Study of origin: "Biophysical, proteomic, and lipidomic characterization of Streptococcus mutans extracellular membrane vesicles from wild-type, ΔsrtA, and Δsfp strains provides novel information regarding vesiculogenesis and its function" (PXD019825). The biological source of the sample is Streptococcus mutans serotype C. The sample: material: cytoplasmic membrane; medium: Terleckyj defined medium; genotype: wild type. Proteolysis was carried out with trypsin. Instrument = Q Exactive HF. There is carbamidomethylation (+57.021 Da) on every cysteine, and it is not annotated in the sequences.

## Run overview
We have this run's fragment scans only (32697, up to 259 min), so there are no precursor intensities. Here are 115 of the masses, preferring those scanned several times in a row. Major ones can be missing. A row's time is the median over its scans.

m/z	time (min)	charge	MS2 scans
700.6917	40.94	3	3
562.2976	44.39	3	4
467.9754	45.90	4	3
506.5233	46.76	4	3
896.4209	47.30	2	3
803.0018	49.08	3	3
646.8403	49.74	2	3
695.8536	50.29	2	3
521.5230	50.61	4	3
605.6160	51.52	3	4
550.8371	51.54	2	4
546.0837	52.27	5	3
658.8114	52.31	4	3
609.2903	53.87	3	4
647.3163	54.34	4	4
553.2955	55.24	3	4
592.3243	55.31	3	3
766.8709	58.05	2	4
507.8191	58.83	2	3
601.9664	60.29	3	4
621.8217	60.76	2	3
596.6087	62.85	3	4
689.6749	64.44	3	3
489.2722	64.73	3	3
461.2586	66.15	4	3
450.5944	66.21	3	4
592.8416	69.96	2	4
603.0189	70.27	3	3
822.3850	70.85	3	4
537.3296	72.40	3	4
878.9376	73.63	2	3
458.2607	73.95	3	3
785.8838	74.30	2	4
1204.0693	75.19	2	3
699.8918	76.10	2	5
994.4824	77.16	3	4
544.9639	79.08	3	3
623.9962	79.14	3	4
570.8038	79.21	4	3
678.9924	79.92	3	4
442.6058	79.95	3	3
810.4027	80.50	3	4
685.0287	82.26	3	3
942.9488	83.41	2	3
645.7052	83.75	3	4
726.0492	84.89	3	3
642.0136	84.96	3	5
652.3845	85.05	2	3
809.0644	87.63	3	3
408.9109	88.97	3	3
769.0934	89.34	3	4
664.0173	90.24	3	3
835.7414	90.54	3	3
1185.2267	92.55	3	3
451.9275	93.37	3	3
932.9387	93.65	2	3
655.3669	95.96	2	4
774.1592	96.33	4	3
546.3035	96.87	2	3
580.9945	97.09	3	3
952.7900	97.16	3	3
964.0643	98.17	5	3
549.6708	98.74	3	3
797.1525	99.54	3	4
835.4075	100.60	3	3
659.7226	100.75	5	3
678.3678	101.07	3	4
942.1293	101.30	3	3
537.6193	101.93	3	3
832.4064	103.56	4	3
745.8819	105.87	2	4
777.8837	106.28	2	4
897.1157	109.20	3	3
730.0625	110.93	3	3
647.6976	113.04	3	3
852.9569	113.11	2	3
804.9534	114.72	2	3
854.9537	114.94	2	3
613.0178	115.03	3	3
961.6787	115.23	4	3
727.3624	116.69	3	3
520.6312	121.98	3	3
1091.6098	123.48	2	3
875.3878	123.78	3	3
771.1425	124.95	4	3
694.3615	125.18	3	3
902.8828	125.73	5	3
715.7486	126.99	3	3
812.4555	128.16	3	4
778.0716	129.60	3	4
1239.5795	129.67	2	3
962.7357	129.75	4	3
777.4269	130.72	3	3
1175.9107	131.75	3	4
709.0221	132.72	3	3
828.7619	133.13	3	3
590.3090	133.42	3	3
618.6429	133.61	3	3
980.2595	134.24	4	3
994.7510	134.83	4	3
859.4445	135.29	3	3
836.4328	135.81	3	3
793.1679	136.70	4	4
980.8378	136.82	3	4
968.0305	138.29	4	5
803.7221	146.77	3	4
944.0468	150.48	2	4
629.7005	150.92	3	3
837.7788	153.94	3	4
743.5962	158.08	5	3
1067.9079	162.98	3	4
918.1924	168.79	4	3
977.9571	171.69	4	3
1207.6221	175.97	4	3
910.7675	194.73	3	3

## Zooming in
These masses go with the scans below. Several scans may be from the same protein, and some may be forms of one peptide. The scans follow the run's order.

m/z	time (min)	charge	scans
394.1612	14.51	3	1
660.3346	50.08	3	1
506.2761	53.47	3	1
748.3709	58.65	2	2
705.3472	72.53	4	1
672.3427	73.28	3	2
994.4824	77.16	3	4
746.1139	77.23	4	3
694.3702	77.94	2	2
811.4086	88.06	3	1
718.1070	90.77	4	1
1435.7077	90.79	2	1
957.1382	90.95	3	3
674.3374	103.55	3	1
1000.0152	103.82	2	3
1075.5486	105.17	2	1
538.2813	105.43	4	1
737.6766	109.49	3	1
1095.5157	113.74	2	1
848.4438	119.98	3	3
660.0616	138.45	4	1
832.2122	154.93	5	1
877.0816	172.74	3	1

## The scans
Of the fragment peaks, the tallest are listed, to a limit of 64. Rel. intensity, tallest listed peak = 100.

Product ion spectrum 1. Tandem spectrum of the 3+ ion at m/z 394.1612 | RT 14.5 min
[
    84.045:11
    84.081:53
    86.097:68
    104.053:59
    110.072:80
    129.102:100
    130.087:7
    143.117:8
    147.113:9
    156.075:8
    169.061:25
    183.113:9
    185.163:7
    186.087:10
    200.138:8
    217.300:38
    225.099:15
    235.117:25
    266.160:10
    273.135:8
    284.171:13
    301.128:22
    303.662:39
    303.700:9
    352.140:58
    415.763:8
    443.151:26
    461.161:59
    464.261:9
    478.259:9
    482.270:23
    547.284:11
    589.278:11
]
ID: HYCMSMSHK, almost certain, 99%
Source protein: Formate acetyltransferase (pfl, Q59934)
Assigned peaks: 147.113 = y1, 284.171 = y2, 589.278 = y5, 301.128 = b2, 461.161 = b3, 129.102 = y1-H2O, 130.087 = y1-NH3, 266.160 = y2-H2O, 443.151 = b3-H2O, 273.135 = a2, 84.081 = imm K-NH3, 104.053 = imm M, 110.072 = imm H

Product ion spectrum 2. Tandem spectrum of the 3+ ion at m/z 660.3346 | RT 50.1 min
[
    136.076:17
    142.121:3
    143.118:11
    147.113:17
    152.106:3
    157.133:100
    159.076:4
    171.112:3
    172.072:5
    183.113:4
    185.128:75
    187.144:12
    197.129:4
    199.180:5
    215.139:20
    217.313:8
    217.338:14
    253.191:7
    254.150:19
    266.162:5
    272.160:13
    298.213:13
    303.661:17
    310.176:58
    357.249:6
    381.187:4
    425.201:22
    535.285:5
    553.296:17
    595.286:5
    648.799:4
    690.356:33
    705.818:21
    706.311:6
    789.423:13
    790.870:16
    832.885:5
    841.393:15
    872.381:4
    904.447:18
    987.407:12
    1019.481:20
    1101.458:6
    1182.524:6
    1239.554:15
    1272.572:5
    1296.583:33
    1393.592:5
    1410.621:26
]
ID: ALLTGLNGGYDDVHKDYK, almost certain, 99%
Source protein: Formate acetyltransferase (pfl, Q59934)
Assigned peaks: 147.113 = y1, 310.176 = y2, 425.201 = y3, 553.296 = y4, 690.356 = y5, 789.423 = y6, 904.447 = y7, 1019.481 = y8, 1239.554 = y10, 1296.583 = y11, 648.799 = y11++, 1410.621 = y12, 705.818 = y12++, 790.870 = y14++, 841.393 = y15++, 185.128 = b2, 298.213 = b3, 535.285 = y4-H2O, 1393.592 = y12-NH3, 832.885 = y15-NH3++, 157.133 = a2, 143.118 = GL-CO internal, 159.076 = TG internal, 171.112 = GL internal, 172.072 = NG internal, 187.144 = LT-CO internal, 197.129 = LT-H2O internal, 215.139 = LT internal, 254.150 = LTG-H2O internal, 266.162 = HK internal, 272.160 = LTG internal, 381.187 = HKD internal, 136.076 = imm Y

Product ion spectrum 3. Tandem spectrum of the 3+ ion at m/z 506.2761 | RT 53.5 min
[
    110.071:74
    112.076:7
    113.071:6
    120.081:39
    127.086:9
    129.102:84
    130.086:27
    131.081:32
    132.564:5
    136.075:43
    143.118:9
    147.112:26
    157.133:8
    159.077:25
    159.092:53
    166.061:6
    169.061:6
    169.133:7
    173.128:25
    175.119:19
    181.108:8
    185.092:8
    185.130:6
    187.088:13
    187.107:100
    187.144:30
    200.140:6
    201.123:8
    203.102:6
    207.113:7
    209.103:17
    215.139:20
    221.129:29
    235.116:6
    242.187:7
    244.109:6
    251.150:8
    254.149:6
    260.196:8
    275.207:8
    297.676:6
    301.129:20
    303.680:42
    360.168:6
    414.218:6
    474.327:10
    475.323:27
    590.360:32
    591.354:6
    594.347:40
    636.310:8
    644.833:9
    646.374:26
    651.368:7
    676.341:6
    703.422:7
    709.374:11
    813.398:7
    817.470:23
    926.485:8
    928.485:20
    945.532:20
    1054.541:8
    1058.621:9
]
ID: ASGGWLQNLN(+0.98)SLKK, almost certain, 98%
Source protein: Formate acetyltransferase (pfl, Q59934)
Assigned peaks: 147.112 = y1, 275.207 = y2, 475.323 = y4, 590.360 = y5, 703.422 = y6, 817.470 = y7, 945.532 = y8, 1058.621 = y9, 651.368 = y11++, 159.077 = b2, 129.102 = y1-H2O, 130.086 = y1-NH3, 131.081 = a2, 301.129 = GGW internal, 159.092 = imm W

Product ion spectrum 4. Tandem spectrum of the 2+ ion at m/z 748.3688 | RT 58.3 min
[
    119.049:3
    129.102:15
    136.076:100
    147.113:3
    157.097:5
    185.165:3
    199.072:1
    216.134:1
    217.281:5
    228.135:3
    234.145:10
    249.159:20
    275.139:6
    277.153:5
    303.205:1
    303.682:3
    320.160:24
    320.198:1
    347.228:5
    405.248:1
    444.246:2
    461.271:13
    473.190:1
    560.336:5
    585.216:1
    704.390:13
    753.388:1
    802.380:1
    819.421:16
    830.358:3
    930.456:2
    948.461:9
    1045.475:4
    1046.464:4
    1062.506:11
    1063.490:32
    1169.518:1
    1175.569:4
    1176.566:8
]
ID: GVYLN(+0.98)EDGSVNLSK, almost certain, 98%
Source protein: Formate acetyltransferase (pfl, Q59934)
Assigned peaks: 147.113 = y1, 234.145 = y2, 347.228 = y3, 461.271 = y4, 560.336 = y5, 704.390 = y7, 819.421 = y8, 948.461 = y9, 1063.490 = y10, 1176.566 = y11, 157.097 = b2, 320.160 = b3, 216.134 = y2-H2O, 444.246 = y4-NH3, 930.456 = y9-H2O, 1045.475 = y10-H2O, 1046.464 = y10-NH3, 129.102 = a2, 228.135 = NL internal, 249.159 = YL-CO internal, 277.153 = YL internal, 473.190 = LN(+0.98)ED internal, 136.076 = imm Y

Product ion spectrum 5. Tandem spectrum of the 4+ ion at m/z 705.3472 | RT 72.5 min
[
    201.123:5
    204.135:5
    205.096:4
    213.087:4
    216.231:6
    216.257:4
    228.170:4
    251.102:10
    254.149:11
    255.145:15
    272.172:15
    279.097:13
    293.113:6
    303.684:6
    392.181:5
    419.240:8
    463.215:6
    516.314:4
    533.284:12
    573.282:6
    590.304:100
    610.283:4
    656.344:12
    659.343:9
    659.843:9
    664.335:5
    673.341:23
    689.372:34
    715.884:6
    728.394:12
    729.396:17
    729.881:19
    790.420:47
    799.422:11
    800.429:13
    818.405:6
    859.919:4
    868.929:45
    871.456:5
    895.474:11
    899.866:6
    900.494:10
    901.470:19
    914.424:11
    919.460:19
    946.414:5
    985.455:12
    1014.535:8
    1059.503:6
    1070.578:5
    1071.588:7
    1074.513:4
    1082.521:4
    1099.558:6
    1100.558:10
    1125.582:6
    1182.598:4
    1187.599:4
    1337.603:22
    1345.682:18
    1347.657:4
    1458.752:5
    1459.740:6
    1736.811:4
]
ID: ATVKPIRDEDGYIYDYETVGNFPR, almost certain, 99%
Source protein: Formate acetyltransferase (pfl, Q59934)
Assigned peaks: 272.172 = y2, 419.240 = y3, 533.284 = y4, 590.304 = y5, 689.372 = y6, 790.420 = y7, 919.460 = y8, 1082.521 = y9, 1125.582 = b10, 1182.598 = b11, 1345.682 = b12, 673.341 = b12++, 1458.752 = b13, 729.881 = b13++, 868.929 = b15++, 255.145 = y2-NH3, 573.282 = y5-NH3, 254.149 = b3-H2O, 664.335 = b12-H2O++, 859.919 = b15-H2O++, 201.123 = TV internal, 228.170 = VK internal, 251.102 = YD-CO internal, 279.097 = YD internal, 293.113 = YE internal, 392.181 = IYD internal

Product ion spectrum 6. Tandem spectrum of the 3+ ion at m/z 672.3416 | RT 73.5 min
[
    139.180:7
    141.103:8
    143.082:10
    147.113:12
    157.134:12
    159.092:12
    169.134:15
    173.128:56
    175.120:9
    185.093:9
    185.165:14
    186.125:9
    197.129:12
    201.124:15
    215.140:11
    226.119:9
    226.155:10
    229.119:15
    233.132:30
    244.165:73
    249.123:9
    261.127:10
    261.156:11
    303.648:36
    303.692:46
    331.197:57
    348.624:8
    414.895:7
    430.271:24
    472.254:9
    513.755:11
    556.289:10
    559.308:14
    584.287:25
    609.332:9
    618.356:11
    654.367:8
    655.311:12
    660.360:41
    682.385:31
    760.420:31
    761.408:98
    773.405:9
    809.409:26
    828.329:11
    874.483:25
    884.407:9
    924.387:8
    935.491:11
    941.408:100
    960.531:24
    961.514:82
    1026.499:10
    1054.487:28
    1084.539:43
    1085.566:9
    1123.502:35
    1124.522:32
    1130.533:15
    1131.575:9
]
ID: LDFAHANDGISLTTQ(+0.98)VSPK, almost certain, 99%
Source protein: Formate acetyltransferase (pfl, Q59934)
Assigned peaks: 147.113 = y1, 244.165 = y2, 331.197 = y3, 430.271 = y4, 559.308 = y5, 660.360 = y6, 761.408 = y7, 874.483 = y8, 961.514 = y9, 229.119 = b2, 584.287 = b5, 655.311 = b6, 884.407 = b8, 941.408 = b9, 1054.487 = b10, 226.155 = y2-H2O, 472.254 = y9-H2O++, 924.387 = b9-NH3, 1123.502 = b11-H2O, 1124.522 = b11-NH3, 201.124 = a2, 556.289 = a5, 1026.499 = a10, 185.093 = SP internal, 197.129 = LT-H2O internal, 215.140 = LT internal

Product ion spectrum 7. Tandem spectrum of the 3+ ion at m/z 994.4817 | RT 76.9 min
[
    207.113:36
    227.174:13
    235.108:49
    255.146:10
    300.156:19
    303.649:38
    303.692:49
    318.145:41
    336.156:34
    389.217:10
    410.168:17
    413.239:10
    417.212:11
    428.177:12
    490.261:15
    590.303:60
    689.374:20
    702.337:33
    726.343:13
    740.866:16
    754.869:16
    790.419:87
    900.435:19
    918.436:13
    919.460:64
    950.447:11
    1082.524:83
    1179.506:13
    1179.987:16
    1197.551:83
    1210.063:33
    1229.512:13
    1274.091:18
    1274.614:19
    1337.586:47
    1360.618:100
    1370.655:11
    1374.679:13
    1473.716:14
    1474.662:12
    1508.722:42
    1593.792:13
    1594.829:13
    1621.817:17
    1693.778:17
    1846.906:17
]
Compared with scan 5, this peptide measures about 163.06 Da heavier. Recurring here: that scan's y5, y6, y7, y8 and y9. Moved by the same mass, divided by the ion's charge: scan 5's b12 to 1508.722 (b13 here), b12++ to 754.869 (b13++ here), b13 to 1621.817 (b14 here), b15++ to 950.447 (b16++ here).
ID: YATVKPIRDEDGYIYDYETVGNFPR, almost certain, 99%
Source protein: Formate acetyltransferase (pfl, Q59934)
Assigned peaks: 590.303 = y5, 689.374 = y6, 790.419 = y7, 919.460 = y8, 1082.524 = y9, 1197.551 = y10, 1360.618 = y11, 1473.716 = y12, 1693.778 = y14, 1210.063 = y20++, 1274.091 = y21++, 235.108 = b2, 336.156 = b3, 1508.722 = b13, 754.869 = b13++, 1621.817 = b14, 950.447 = b16++, 255.146 = y2-NH3, 318.145 = b3-H2O, 417.212 = b4-H2O, 207.113 = a2, 726.343 = PIRDED internal

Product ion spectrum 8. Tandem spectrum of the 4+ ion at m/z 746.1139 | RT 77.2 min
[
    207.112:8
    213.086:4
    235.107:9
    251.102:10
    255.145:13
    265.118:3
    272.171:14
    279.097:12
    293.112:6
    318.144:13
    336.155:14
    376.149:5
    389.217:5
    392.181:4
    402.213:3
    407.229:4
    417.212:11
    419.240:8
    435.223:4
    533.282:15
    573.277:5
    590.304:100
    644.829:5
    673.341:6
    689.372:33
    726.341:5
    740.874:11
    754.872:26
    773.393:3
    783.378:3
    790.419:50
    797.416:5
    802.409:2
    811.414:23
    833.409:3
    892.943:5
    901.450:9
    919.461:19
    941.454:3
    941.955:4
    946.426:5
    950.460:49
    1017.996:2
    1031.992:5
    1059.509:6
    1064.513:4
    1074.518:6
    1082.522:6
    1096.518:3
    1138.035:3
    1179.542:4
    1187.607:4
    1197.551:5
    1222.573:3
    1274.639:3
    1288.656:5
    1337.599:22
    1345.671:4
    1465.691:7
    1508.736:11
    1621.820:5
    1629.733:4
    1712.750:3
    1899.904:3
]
Same neutral mass as scan 7, at another charge and at about the same time. Shared peaks include that scan's b14, b16++, y5, y6, y7, y8, y9 and y10.
ID: YATVKPIRDEDGYIYDYETVGNFPR, almost certain, 99%
Source protein: Formate acetyltransferase (pfl, Q59934)
Assigned peaks: 272.171 = y2, 419.240 = y3, 533.282 = y4, 590.304 = y5, 689.372 = y6, 790.419 = y7, 919.461 = y8, 1082.522 = y9, 1197.551 = y10, 235.107 = b2, 336.155 = b3, 435.223 = b4, 1288.656 = b11, 644.829 = b11++, 1345.671 = b12, 673.341 = b12++, 1508.736 = b13, 754.872 = b13++, 1621.820 = b14, 811.414 = b14++, 892.943 = b15++, 1899.904 = b16, 950.460 = b16++, 1031.992 = b17++, 1096.518 = b18++, 255.145 = y2-NH3, 402.213 = y3-NH3, 573.277 = y5-NH3, 773.393 = y7-NH3, 901.450 = y8-H2O, 1064.513 = y9-H2O, 1179.542 = y10-H2O, 318.144 = b3-H2O, 417.212 = b4-H2O, 802.409 = b14-H2O++, 941.454 = b16-H2O++, 1138.035 = b19-H2O++, 207.112 = a2, 407.229 = a4, 251.102 = YD-CO internal, 265.118 = YE-CO internal, 279.097 = YD internal, 293.112 = YE internal, 392.181 = IYD internal, 726.341 = PIRDED internal, 941.955 = b16-H2O++ 13C

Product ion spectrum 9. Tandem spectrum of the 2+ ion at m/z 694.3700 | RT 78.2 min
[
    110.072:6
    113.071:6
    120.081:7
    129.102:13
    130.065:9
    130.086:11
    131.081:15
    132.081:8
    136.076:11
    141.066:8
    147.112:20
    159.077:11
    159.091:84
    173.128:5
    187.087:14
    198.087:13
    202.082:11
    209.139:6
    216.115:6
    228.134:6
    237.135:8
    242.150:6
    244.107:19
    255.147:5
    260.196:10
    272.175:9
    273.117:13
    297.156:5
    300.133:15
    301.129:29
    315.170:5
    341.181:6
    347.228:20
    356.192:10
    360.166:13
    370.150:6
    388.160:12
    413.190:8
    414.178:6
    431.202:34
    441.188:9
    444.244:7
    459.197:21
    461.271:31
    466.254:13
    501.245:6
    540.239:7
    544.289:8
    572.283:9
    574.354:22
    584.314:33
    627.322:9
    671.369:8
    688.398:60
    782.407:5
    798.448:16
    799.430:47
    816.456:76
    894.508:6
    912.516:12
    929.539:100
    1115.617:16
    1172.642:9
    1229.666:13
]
Relative to scan 3, this peptide measures about 129.08 Da lighter. Shared peaks include scan 3's b2 and y1. Moved by the same mass: scan 3's y5 to 461.271 (y4 here), y6 to 574.354 (y5 here), y7 to 688.398 (y6 here), y8 to 816.456 (y7 here), y9 to 929.539 (y8 here).
ID: ASGGWLQNLNSLK, almost certain, 99%
Source protein: Formate acetyltransferase (pfl, Q59934)
Assigned peaks: 147.112 = y1, 260.196 = y2, 347.228 = y3, 461.271 = y4, 574.354 = y5, 688.398 = y6, 816.456 = y7, 929.539 = y8, 1115.617 = y9, 1172.642 = y10, 1229.666 = y11, 159.077 = b2, 273.117 = b4, 459.197 = b5, 572.283 = b6, 129.102 = y1-H2O, 130.086 = y1-NH3, 444.244 = y4-NH3, 671.369 = y6-NH3, 798.448 = y7-H2O, 799.430 = y7-NH3, 912.516 = y8-NH3, 141.066 = b2-H2O, 198.087 = b3-H2O, 441.188 = b5-H2O, 131.081 = a2, 431.202 = a5, 544.289 = a6, 202.082 = NS internal, 216.115 = GW-CO internal, 228.134 = NL internal, 242.150 = LQ internal, 244.107 = GW internal, 301.129 = GGW internal, 356.192 = LQN internal, 388.160 = SGGW internal, 159.091 = imm W

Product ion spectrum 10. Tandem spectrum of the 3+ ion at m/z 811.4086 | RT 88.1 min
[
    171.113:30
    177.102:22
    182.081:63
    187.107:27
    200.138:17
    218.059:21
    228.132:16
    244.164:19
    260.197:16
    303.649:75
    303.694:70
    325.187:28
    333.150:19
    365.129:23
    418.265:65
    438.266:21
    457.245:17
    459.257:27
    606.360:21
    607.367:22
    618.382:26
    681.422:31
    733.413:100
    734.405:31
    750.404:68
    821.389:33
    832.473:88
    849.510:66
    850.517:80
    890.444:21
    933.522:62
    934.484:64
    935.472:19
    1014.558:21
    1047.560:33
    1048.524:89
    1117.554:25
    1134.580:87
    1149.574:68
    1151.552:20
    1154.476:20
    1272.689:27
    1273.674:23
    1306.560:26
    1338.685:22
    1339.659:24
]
ID: VKANM(+15.99)GFGICGFSNTVDSLSAIK, highly likely, 90%
Source protein: Formate acetyltransferase (pfl, Q59934)
Assigned peaks: 260.197 = y2, 418.265 = y4, 618.382 = y6, 733.413 = y7, 832.473 = y8, 933.522 = y9, 1047.560 = y10, 1134.580 = y11, 1338.685 = y13, 821.389 = b8, 934.484 = b9, 1151.552 = b11, 1117.554 = y11-NH3, 365.129 = CGF internal

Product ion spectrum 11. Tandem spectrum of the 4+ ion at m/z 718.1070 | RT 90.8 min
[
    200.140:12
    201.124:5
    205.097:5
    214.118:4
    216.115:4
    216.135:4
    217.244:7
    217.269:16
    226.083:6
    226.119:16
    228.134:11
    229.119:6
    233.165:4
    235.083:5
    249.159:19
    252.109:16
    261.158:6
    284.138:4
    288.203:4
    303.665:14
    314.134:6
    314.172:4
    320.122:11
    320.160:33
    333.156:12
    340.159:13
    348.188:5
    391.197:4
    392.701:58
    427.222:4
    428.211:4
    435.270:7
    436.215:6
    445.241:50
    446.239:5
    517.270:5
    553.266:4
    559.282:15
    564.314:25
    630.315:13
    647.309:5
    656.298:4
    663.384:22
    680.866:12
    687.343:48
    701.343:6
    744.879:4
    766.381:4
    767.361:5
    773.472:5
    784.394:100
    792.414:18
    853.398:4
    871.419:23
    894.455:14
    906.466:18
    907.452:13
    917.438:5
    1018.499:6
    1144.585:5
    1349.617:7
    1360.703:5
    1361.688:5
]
ID: GVYLNEDGSVNLSKVEFFSPGANPSNK, highly likely, 90%
Source protein: Formate acetyltransferase (pfl, Q59934)
Assigned peaks: 261.158 = y2, 348.188 = y3, 445.241 = y4, 559.282 = y5, 630.315 = y6, 687.343 = y7, 784.394 = y8, 392.701 = y8++, 871.419 = y9, 436.215 = y9++, 1018.499 = y10, 320.160 = b3, 428.211 = y4-NH3, 214.118 = y4-H2O++, 766.381 = y8-H2O, 767.361 = y8-NH3, 200.140 = LN-CO internal, 201.124 = LS internal, 216.135 = SK internal, 226.119 = PGA internal, 228.134 = LN internal, 229.119 = VE internal, 340.159 = PGAN internal, 391.197 = YLN internal

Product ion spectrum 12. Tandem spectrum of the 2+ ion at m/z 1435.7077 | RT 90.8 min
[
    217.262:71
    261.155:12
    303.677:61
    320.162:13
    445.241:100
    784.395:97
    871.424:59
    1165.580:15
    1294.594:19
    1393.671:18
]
ID: GVYLNEDGSVNLSKVEFFSPGANPSNK as its M+1 isotope, highly likely, 85%
Source protein: Formate acetyltransferase (pfl, Q59934)
Assigned peaks: 261.155 = y2, 445.241 = y4, 784.395 = y8, 871.424 = y9, 1294.594 = y12, 1393.671 = y13, 320.162 = b3

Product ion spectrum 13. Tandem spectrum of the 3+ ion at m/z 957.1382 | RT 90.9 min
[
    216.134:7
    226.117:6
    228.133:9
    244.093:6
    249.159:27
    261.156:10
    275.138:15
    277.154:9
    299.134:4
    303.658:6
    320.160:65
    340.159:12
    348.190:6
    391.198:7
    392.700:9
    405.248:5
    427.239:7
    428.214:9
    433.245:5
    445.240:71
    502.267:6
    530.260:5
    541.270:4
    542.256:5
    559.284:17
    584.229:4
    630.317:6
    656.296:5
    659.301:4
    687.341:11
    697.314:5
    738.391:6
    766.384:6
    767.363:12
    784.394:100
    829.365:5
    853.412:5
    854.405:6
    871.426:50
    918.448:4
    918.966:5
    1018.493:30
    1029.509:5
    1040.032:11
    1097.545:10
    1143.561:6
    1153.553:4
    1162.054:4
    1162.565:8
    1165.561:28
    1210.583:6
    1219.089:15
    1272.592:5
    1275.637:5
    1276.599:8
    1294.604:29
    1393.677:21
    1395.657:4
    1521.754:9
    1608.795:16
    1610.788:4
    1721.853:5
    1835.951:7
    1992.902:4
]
The same neutral mass as scan 11, at another charge and at about the same time. The peaks in common include scan 11's y4, y5, y6, y7, y8, y8++, y9 and y10.
ID: GVYLNEDGSVNLSKVEFFSPGANPSNK, almost certain, 99%
Source protein: Formate acetyltransferase (pfl, Q59934)
Assigned peaks: 261.156 = y2, 348.190 = y3, 445.240 = y4, 559.284 = y5, 630.317 = y6, 687.341 = y7, 784.394 = y8, 392.700 = y8++, 871.426 = y9, 1018.493 = y10, 1165.561 = y11, 1294.604 = y12, 1393.677 = y13, 1521.754 = y14, 1608.795 = y15, 1835.951 = y17, 1040.032 = y20++, 1097.545 = y21++, 1162.054 = y22++, 1219.089 = y23++, 1275.637 = y24++, 320.160 = b3, 433.245 = b4, 428.214 = y4-NH3, 541.270 = y5-H2O, 542.256 = y5-NH3, 766.384 = y8-H2O, 767.363 = y8-NH3, 853.412 = y9-H2O, 854.405 = y9-NH3, 1276.599 = y12-H2O, 1153.553 = y22-NH3++, 1210.583 = y23-NH3++, 530.260 = b5-NH3, 659.301 = b6-NH3, 405.248 = a4, 216.134 = SK internal, 226.117 = PGA internal, 228.133 = LN internal, 244.093 = NE internal, 249.159 = YL-CO internal, 277.154 = YL internal, 299.134 = NPS internal, 340.159 = PGAN internal, 391.198 = YLN internal, 1162.565 = y22++ 13C

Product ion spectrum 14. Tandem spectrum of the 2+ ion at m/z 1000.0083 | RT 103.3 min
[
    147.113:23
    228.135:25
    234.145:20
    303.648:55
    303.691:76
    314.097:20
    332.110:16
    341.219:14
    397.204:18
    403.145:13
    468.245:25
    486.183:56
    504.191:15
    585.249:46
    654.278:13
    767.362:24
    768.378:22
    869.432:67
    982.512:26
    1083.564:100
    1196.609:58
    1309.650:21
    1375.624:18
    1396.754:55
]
ID: DSEATVSLLTITSNVAYSK, highly likely, 90%
Source protein: Formate acetyltransferase (pfl, Q59934)
Assigned peaks: 147.113 = y1, 234.145 = y2, 397.204 = y3, 468.245 = y4, 768.378 = y7, 869.432 = y8, 982.512 = y9, 1083.564 = y10, 1396.754 = y13, 332.110 = b3, 403.145 = b4, 504.191 = b5, 314.097 = b3-H2O, 486.183 = b5-H2O, 585.249 = b6-H2O

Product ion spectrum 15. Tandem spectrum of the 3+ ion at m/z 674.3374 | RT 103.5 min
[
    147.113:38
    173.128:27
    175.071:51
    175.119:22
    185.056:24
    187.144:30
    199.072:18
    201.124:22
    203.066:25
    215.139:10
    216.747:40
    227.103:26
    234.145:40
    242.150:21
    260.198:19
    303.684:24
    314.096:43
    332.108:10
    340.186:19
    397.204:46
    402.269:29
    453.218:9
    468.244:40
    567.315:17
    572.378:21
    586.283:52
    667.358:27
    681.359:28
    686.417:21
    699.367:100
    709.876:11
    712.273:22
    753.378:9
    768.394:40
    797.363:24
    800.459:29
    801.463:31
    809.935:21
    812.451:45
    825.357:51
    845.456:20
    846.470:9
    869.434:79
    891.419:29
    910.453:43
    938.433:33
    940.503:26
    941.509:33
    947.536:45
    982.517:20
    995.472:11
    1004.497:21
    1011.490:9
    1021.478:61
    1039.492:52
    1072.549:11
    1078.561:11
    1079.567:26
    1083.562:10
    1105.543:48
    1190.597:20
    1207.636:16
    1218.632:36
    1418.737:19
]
ID: none found

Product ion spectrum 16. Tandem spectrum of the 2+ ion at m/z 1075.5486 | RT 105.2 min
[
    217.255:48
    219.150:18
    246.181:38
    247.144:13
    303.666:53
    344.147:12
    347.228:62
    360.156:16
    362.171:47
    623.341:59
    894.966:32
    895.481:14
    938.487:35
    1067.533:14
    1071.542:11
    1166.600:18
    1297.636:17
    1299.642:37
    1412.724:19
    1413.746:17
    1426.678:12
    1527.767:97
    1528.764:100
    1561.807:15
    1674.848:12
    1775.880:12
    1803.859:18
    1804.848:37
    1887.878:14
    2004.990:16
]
ID: VFDVEPIRDEVLDFETVK, highly likely, 90%
Source protein: Formate acetyltransferase (pfl, Q59934)
Assigned peaks: 246.181 = y2, 347.228 = y3, 623.341 = y5, 894.966 = y15++, 247.144 = b2, 362.171 = b3, 1071.542 = b9, 1299.642 = b11, 1412.724 = b12, 1527.767 = b13, 1674.848 = b14, 1803.859 = b15, 1887.878 = b16-NH3, 219.150 = a2, 1775.880 = a15, 344.147 = DVE internal, 1528.764 = b13 13C, 1804.848 = b15 13C

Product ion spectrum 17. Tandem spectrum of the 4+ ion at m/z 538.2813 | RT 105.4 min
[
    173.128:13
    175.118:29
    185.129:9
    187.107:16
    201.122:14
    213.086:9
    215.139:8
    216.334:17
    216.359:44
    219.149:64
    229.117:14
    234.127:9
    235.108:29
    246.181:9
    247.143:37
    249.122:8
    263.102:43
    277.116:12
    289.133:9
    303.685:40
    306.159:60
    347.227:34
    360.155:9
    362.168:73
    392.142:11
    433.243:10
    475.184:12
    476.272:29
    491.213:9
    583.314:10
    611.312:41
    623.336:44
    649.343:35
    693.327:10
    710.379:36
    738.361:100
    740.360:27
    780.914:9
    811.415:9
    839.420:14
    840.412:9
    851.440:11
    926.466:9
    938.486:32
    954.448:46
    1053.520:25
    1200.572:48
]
Same neutral mass as scan 16, at another charge and at about the same time. Recurring here: scan 16's b2, b3, y2, y3 and y5.
ID: VFDVEPIRDEVLDFETVK, almost certain, 99%
Source protein: Formate acetyltransferase (pfl, Q59934)
Assigned peaks: 246.181 = y2, 347.227 = y3, 476.272 = y4, 623.336 = y5, 738.361 = y6, 851.440 = y7, 780.914 = y13++, 247.143 = b2, 362.168 = b3, 1200.572 = b10, 1053.520 = b9-H2O, 219.149 = a2, 173.128 = TV-CO internal, 201.122 = TV internal, 229.117 = VE internal, 235.108 = FD-CO internal, 249.122 = FE-CO internal, 263.102 = FD internal, 277.116 = FE internal, 392.142 = DFE internal, 491.213 = FDVE internal, 611.312 = PIRDE internal, 710.379 = PIRDEV internal

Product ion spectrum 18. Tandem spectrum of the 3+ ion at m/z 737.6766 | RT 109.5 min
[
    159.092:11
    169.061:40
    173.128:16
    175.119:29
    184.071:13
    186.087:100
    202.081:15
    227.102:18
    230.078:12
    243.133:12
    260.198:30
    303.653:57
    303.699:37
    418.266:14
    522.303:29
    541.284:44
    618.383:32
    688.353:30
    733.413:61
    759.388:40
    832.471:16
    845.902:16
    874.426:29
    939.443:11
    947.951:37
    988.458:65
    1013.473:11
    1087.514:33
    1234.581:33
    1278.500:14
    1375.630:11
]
ID: unassigned

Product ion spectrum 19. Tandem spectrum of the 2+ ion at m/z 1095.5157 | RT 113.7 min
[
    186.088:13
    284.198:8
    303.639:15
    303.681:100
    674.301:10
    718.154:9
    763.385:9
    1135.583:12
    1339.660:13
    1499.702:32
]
ID: ANMGFGICGFSN(+0.98)TVDSLSAIK, about even, 50%
Source protein: Formate acetyltransferase (pfl, Q59934), if the peptide is right
Assigned peaks: 1135.583 = y11, 1339.660 = y13, 1499.702 = y14, 186.088 = b2, 674.301 = b7-NH3

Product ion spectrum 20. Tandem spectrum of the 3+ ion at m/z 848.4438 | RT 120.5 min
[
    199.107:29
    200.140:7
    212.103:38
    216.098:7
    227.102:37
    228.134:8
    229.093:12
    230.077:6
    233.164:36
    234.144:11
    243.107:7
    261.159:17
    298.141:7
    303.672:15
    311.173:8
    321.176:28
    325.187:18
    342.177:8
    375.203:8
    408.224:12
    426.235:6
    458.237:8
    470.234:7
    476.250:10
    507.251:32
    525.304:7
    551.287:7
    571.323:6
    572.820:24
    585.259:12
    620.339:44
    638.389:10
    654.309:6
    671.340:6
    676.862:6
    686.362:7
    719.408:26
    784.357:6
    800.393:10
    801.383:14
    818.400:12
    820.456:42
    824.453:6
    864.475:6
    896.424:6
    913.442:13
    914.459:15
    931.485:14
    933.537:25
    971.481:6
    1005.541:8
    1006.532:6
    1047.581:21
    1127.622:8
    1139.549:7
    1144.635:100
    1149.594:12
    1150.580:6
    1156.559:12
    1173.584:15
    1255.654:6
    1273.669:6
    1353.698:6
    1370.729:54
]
ID: FLNTLDNIGNAPEPNLTVLWSSK, almost certain, 99%
Source protein: Formate acetyltransferase (pfl, Q59934)
Assigned peaks: 234.144 = y2, 321.176 = y3, 507.251 = y4, 620.339 = y5, 719.408 = y6, 820.456 = y7, 933.537 = y8, 1047.581 = y9, 1144.635 = y10, 572.820 = y10++, 1273.669 = y11, 1370.729 = y12, 261.159 = b2, 375.203 = b3, 476.250 = b4, 818.400 = b7, 931.485 = b8, 1173.584 = b11, 1255.654 = y11-H2O, 1353.698 = y12-NH3, 676.862 = y12-H2O++, 458.237 = b4-H2O, 571.323 = b5-H2O, 800.393 = b7-H2O, 801.383 = b7-NH3, 914.459 = b8-NH3, 971.481 = b9-NH3, 1156.559 = b11-NH3, 233.164 = a2, 199.107 = PE-CO internal, 200.140 = LN-CO internal, 212.103 = PN internal, 216.098 = NT internal, 227.102 = PE internal, 228.134 = LN internal, 230.077 = DN internal, 243.107 = GNA internal, 298.141 = APE internal, 325.187 = PNL internal, 426.235 = PNLT internal, 525.304 = PNLTV internal, 638.389 = PNLTVL internal

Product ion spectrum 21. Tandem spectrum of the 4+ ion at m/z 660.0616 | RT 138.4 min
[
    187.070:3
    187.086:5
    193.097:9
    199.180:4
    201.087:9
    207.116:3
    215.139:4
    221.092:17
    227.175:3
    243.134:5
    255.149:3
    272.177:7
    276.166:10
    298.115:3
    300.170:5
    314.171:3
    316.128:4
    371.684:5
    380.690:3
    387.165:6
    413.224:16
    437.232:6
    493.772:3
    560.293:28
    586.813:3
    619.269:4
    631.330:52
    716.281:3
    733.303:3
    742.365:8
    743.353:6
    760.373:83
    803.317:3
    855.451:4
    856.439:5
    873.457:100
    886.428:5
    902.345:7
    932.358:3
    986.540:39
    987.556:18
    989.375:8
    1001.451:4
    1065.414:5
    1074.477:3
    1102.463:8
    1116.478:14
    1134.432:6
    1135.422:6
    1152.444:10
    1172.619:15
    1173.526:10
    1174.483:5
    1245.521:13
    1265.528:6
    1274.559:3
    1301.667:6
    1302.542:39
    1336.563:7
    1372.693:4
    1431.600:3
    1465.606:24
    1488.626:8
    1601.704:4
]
ID: YGEDDDRVDSIAEWLLEAFHTR, almost certain, 99%
Source protein: Formate acetyltransferase (pfl, Q59934)
Assigned peaks: 276.166 = y2, 413.224 = y3, 207.116 = y3++, 560.293 = y4, 631.330 = y5, 760.373 = y6, 380.690 = y6++, 873.457 = y7, 437.232 = y7++, 986.540 = y8, 493.772 = y8++, 1172.619 = y9, 586.813 = y9++, 1301.667 = y10, 1372.693 = y11, 221.092 = b2, 1065.414 = b9, 1152.444 = b10, 1265.528 = b11, 1336.563 = b12, 1465.606 = b13, 733.303 = b13++, 742.365 = y6-H2O, 743.353 = y6-NH3, 371.684 = y6-H2O++, 855.451 = y7-H2O, 1134.432 = b10-H2O, 1135.422 = b10-NH3, 193.097 = a2, 187.070 = GE internal, 199.180 = LL-CO internal, 201.087 = AE internal, 215.139 = LE-CO internal, 227.175 = LL internal, 243.134 = LE internal, 272.177 = WL-CO internal, 300.170 = WL internal, 314.171 = IAE internal, 316.128 = EW internal, 387.165 = AEW internal

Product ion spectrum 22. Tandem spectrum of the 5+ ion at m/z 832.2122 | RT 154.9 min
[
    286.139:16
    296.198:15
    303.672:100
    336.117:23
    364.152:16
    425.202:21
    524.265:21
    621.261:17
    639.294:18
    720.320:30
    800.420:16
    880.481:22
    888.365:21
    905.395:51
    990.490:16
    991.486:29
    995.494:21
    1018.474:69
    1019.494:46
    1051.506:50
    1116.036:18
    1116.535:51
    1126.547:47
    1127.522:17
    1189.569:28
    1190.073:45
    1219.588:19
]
ID: TFDEQVANLVTILDGYFEGGGQHVNLNVMDLKDVYDK, highly likely, 90%
Source protein: Formate acetyltransferase (pfl, Q59934)
Assigned peaks: 425.202 = y3, 524.265 = y4, 639.294 = y5, 880.481 = y7, 995.494 = y8, 1126.547 = y9, 1051.506 = y19++, 1116.036 = y20++, 1189.569 = y21++, 364.152 = b3, 621.261 = b5, 720.320 = b6, 905.395 = b8, 1018.474 = b9, 888.365 = b8-NH3, 990.490 = a9, 286.139 = LDG internal, 336.117 = DGY internal, 1190.073 = y21++ 13C

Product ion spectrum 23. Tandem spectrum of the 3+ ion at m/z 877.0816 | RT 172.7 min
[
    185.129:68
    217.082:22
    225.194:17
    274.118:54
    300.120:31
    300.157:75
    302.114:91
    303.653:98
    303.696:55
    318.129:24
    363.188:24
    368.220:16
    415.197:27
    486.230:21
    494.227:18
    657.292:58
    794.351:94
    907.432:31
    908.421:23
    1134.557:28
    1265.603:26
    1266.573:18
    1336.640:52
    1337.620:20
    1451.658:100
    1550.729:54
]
ID: ALDWLTDTYVDAMNIIHYMTDK, almost certain, 99%
Source protein: Formate acetyltransferase (pfl, Q59934)
Assigned peaks: 363.188 = y3, 494.227 = y4, 657.292 = y5, 794.351 = y6, 907.432 = y7, 1134.557 = y9, 1265.603 = y10, 1336.640 = y11, 1451.658 = y12, 1550.729 = y13, 185.129 = b2, 300.157 = b3, 486.230 = b4, 217.082 = TD internal, 274.118 = DW-CO internal, 300.120 = TDT-H2O internal, 302.114 = DW internal, 318.129 = TDT internal, 415.197 = LDW internal

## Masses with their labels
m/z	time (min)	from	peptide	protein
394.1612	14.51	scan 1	HYCMSMSHK	pfl
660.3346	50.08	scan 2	ALLTGLNGGYDDVHKDYK	pfl
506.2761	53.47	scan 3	ASGGWLQNLN(+0.98)SLKK	pfl
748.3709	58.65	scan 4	GVYLN(+0.98)EDGSVNLSK	pfl
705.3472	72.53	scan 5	ATVKPIRDEDGYIYDYETVGNFPR	pfl
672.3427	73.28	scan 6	LDFAHANDGISLTTQ(+0.98)VSPK	pfl
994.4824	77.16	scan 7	YATVKPIRDEDGYIYDYETVGNFPR	pfl
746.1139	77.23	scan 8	YATVKPIRDEDGYIYDYETVGNFPR	pfl
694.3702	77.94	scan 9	ASGGWLQNLNSLK	pfl
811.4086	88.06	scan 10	VKANM(+15.99)GFGICGFSNTVDSLSAIK	pfl
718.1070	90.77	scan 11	GVYLNEDGSVNLSKVEFFSPGANPSNK	pfl
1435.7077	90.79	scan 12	GVYLNEDGSVNLSKVEFFSPGANPSNK as its M+1 isotope	pfl
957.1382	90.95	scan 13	GVYLNEDGSVNLSKVEFFSPGANPSNK	pfl
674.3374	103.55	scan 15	not assigned	-
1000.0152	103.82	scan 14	DSEATVSLLTITSNVAYSK	pfl
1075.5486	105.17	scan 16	VFDVEPIRDEVLDFETVK	pfl
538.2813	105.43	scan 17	VFDVEPIRDEVLDFETVK	pfl
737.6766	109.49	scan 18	not assigned	-
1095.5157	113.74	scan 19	ANMGFGICGFSN(+0.98)TVDSLSAIK (uncertain)	pfl, if the peptide is right
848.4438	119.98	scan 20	FLNTLDNIGNAPEPNLTVLWSSK	pfl
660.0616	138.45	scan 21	YGEDDDRVDSIAEWLLEAFHTR	pfl
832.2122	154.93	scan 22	TFDEQVANLVTILDGYFEGGGQHVNLNVMDLKDVYDK	pfl
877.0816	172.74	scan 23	ALDWLTDTYVDAMNIIHYMTDK	pfl

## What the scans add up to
- Scans 1, 2, 3, 4, 5, 6, 7, 8, 9, 10, 11, 12, 13, 14, 16, 17, 20, 21, 22 and 23: 16 peptides of Formate acetyltransferase (pfl, Q59934). These scans cover residues 351-373, 380-388, 441-476, 482-503, 518-587, 596-614, 624-683 and 688-724 of its 775 residues. Scan 19 may belong here too.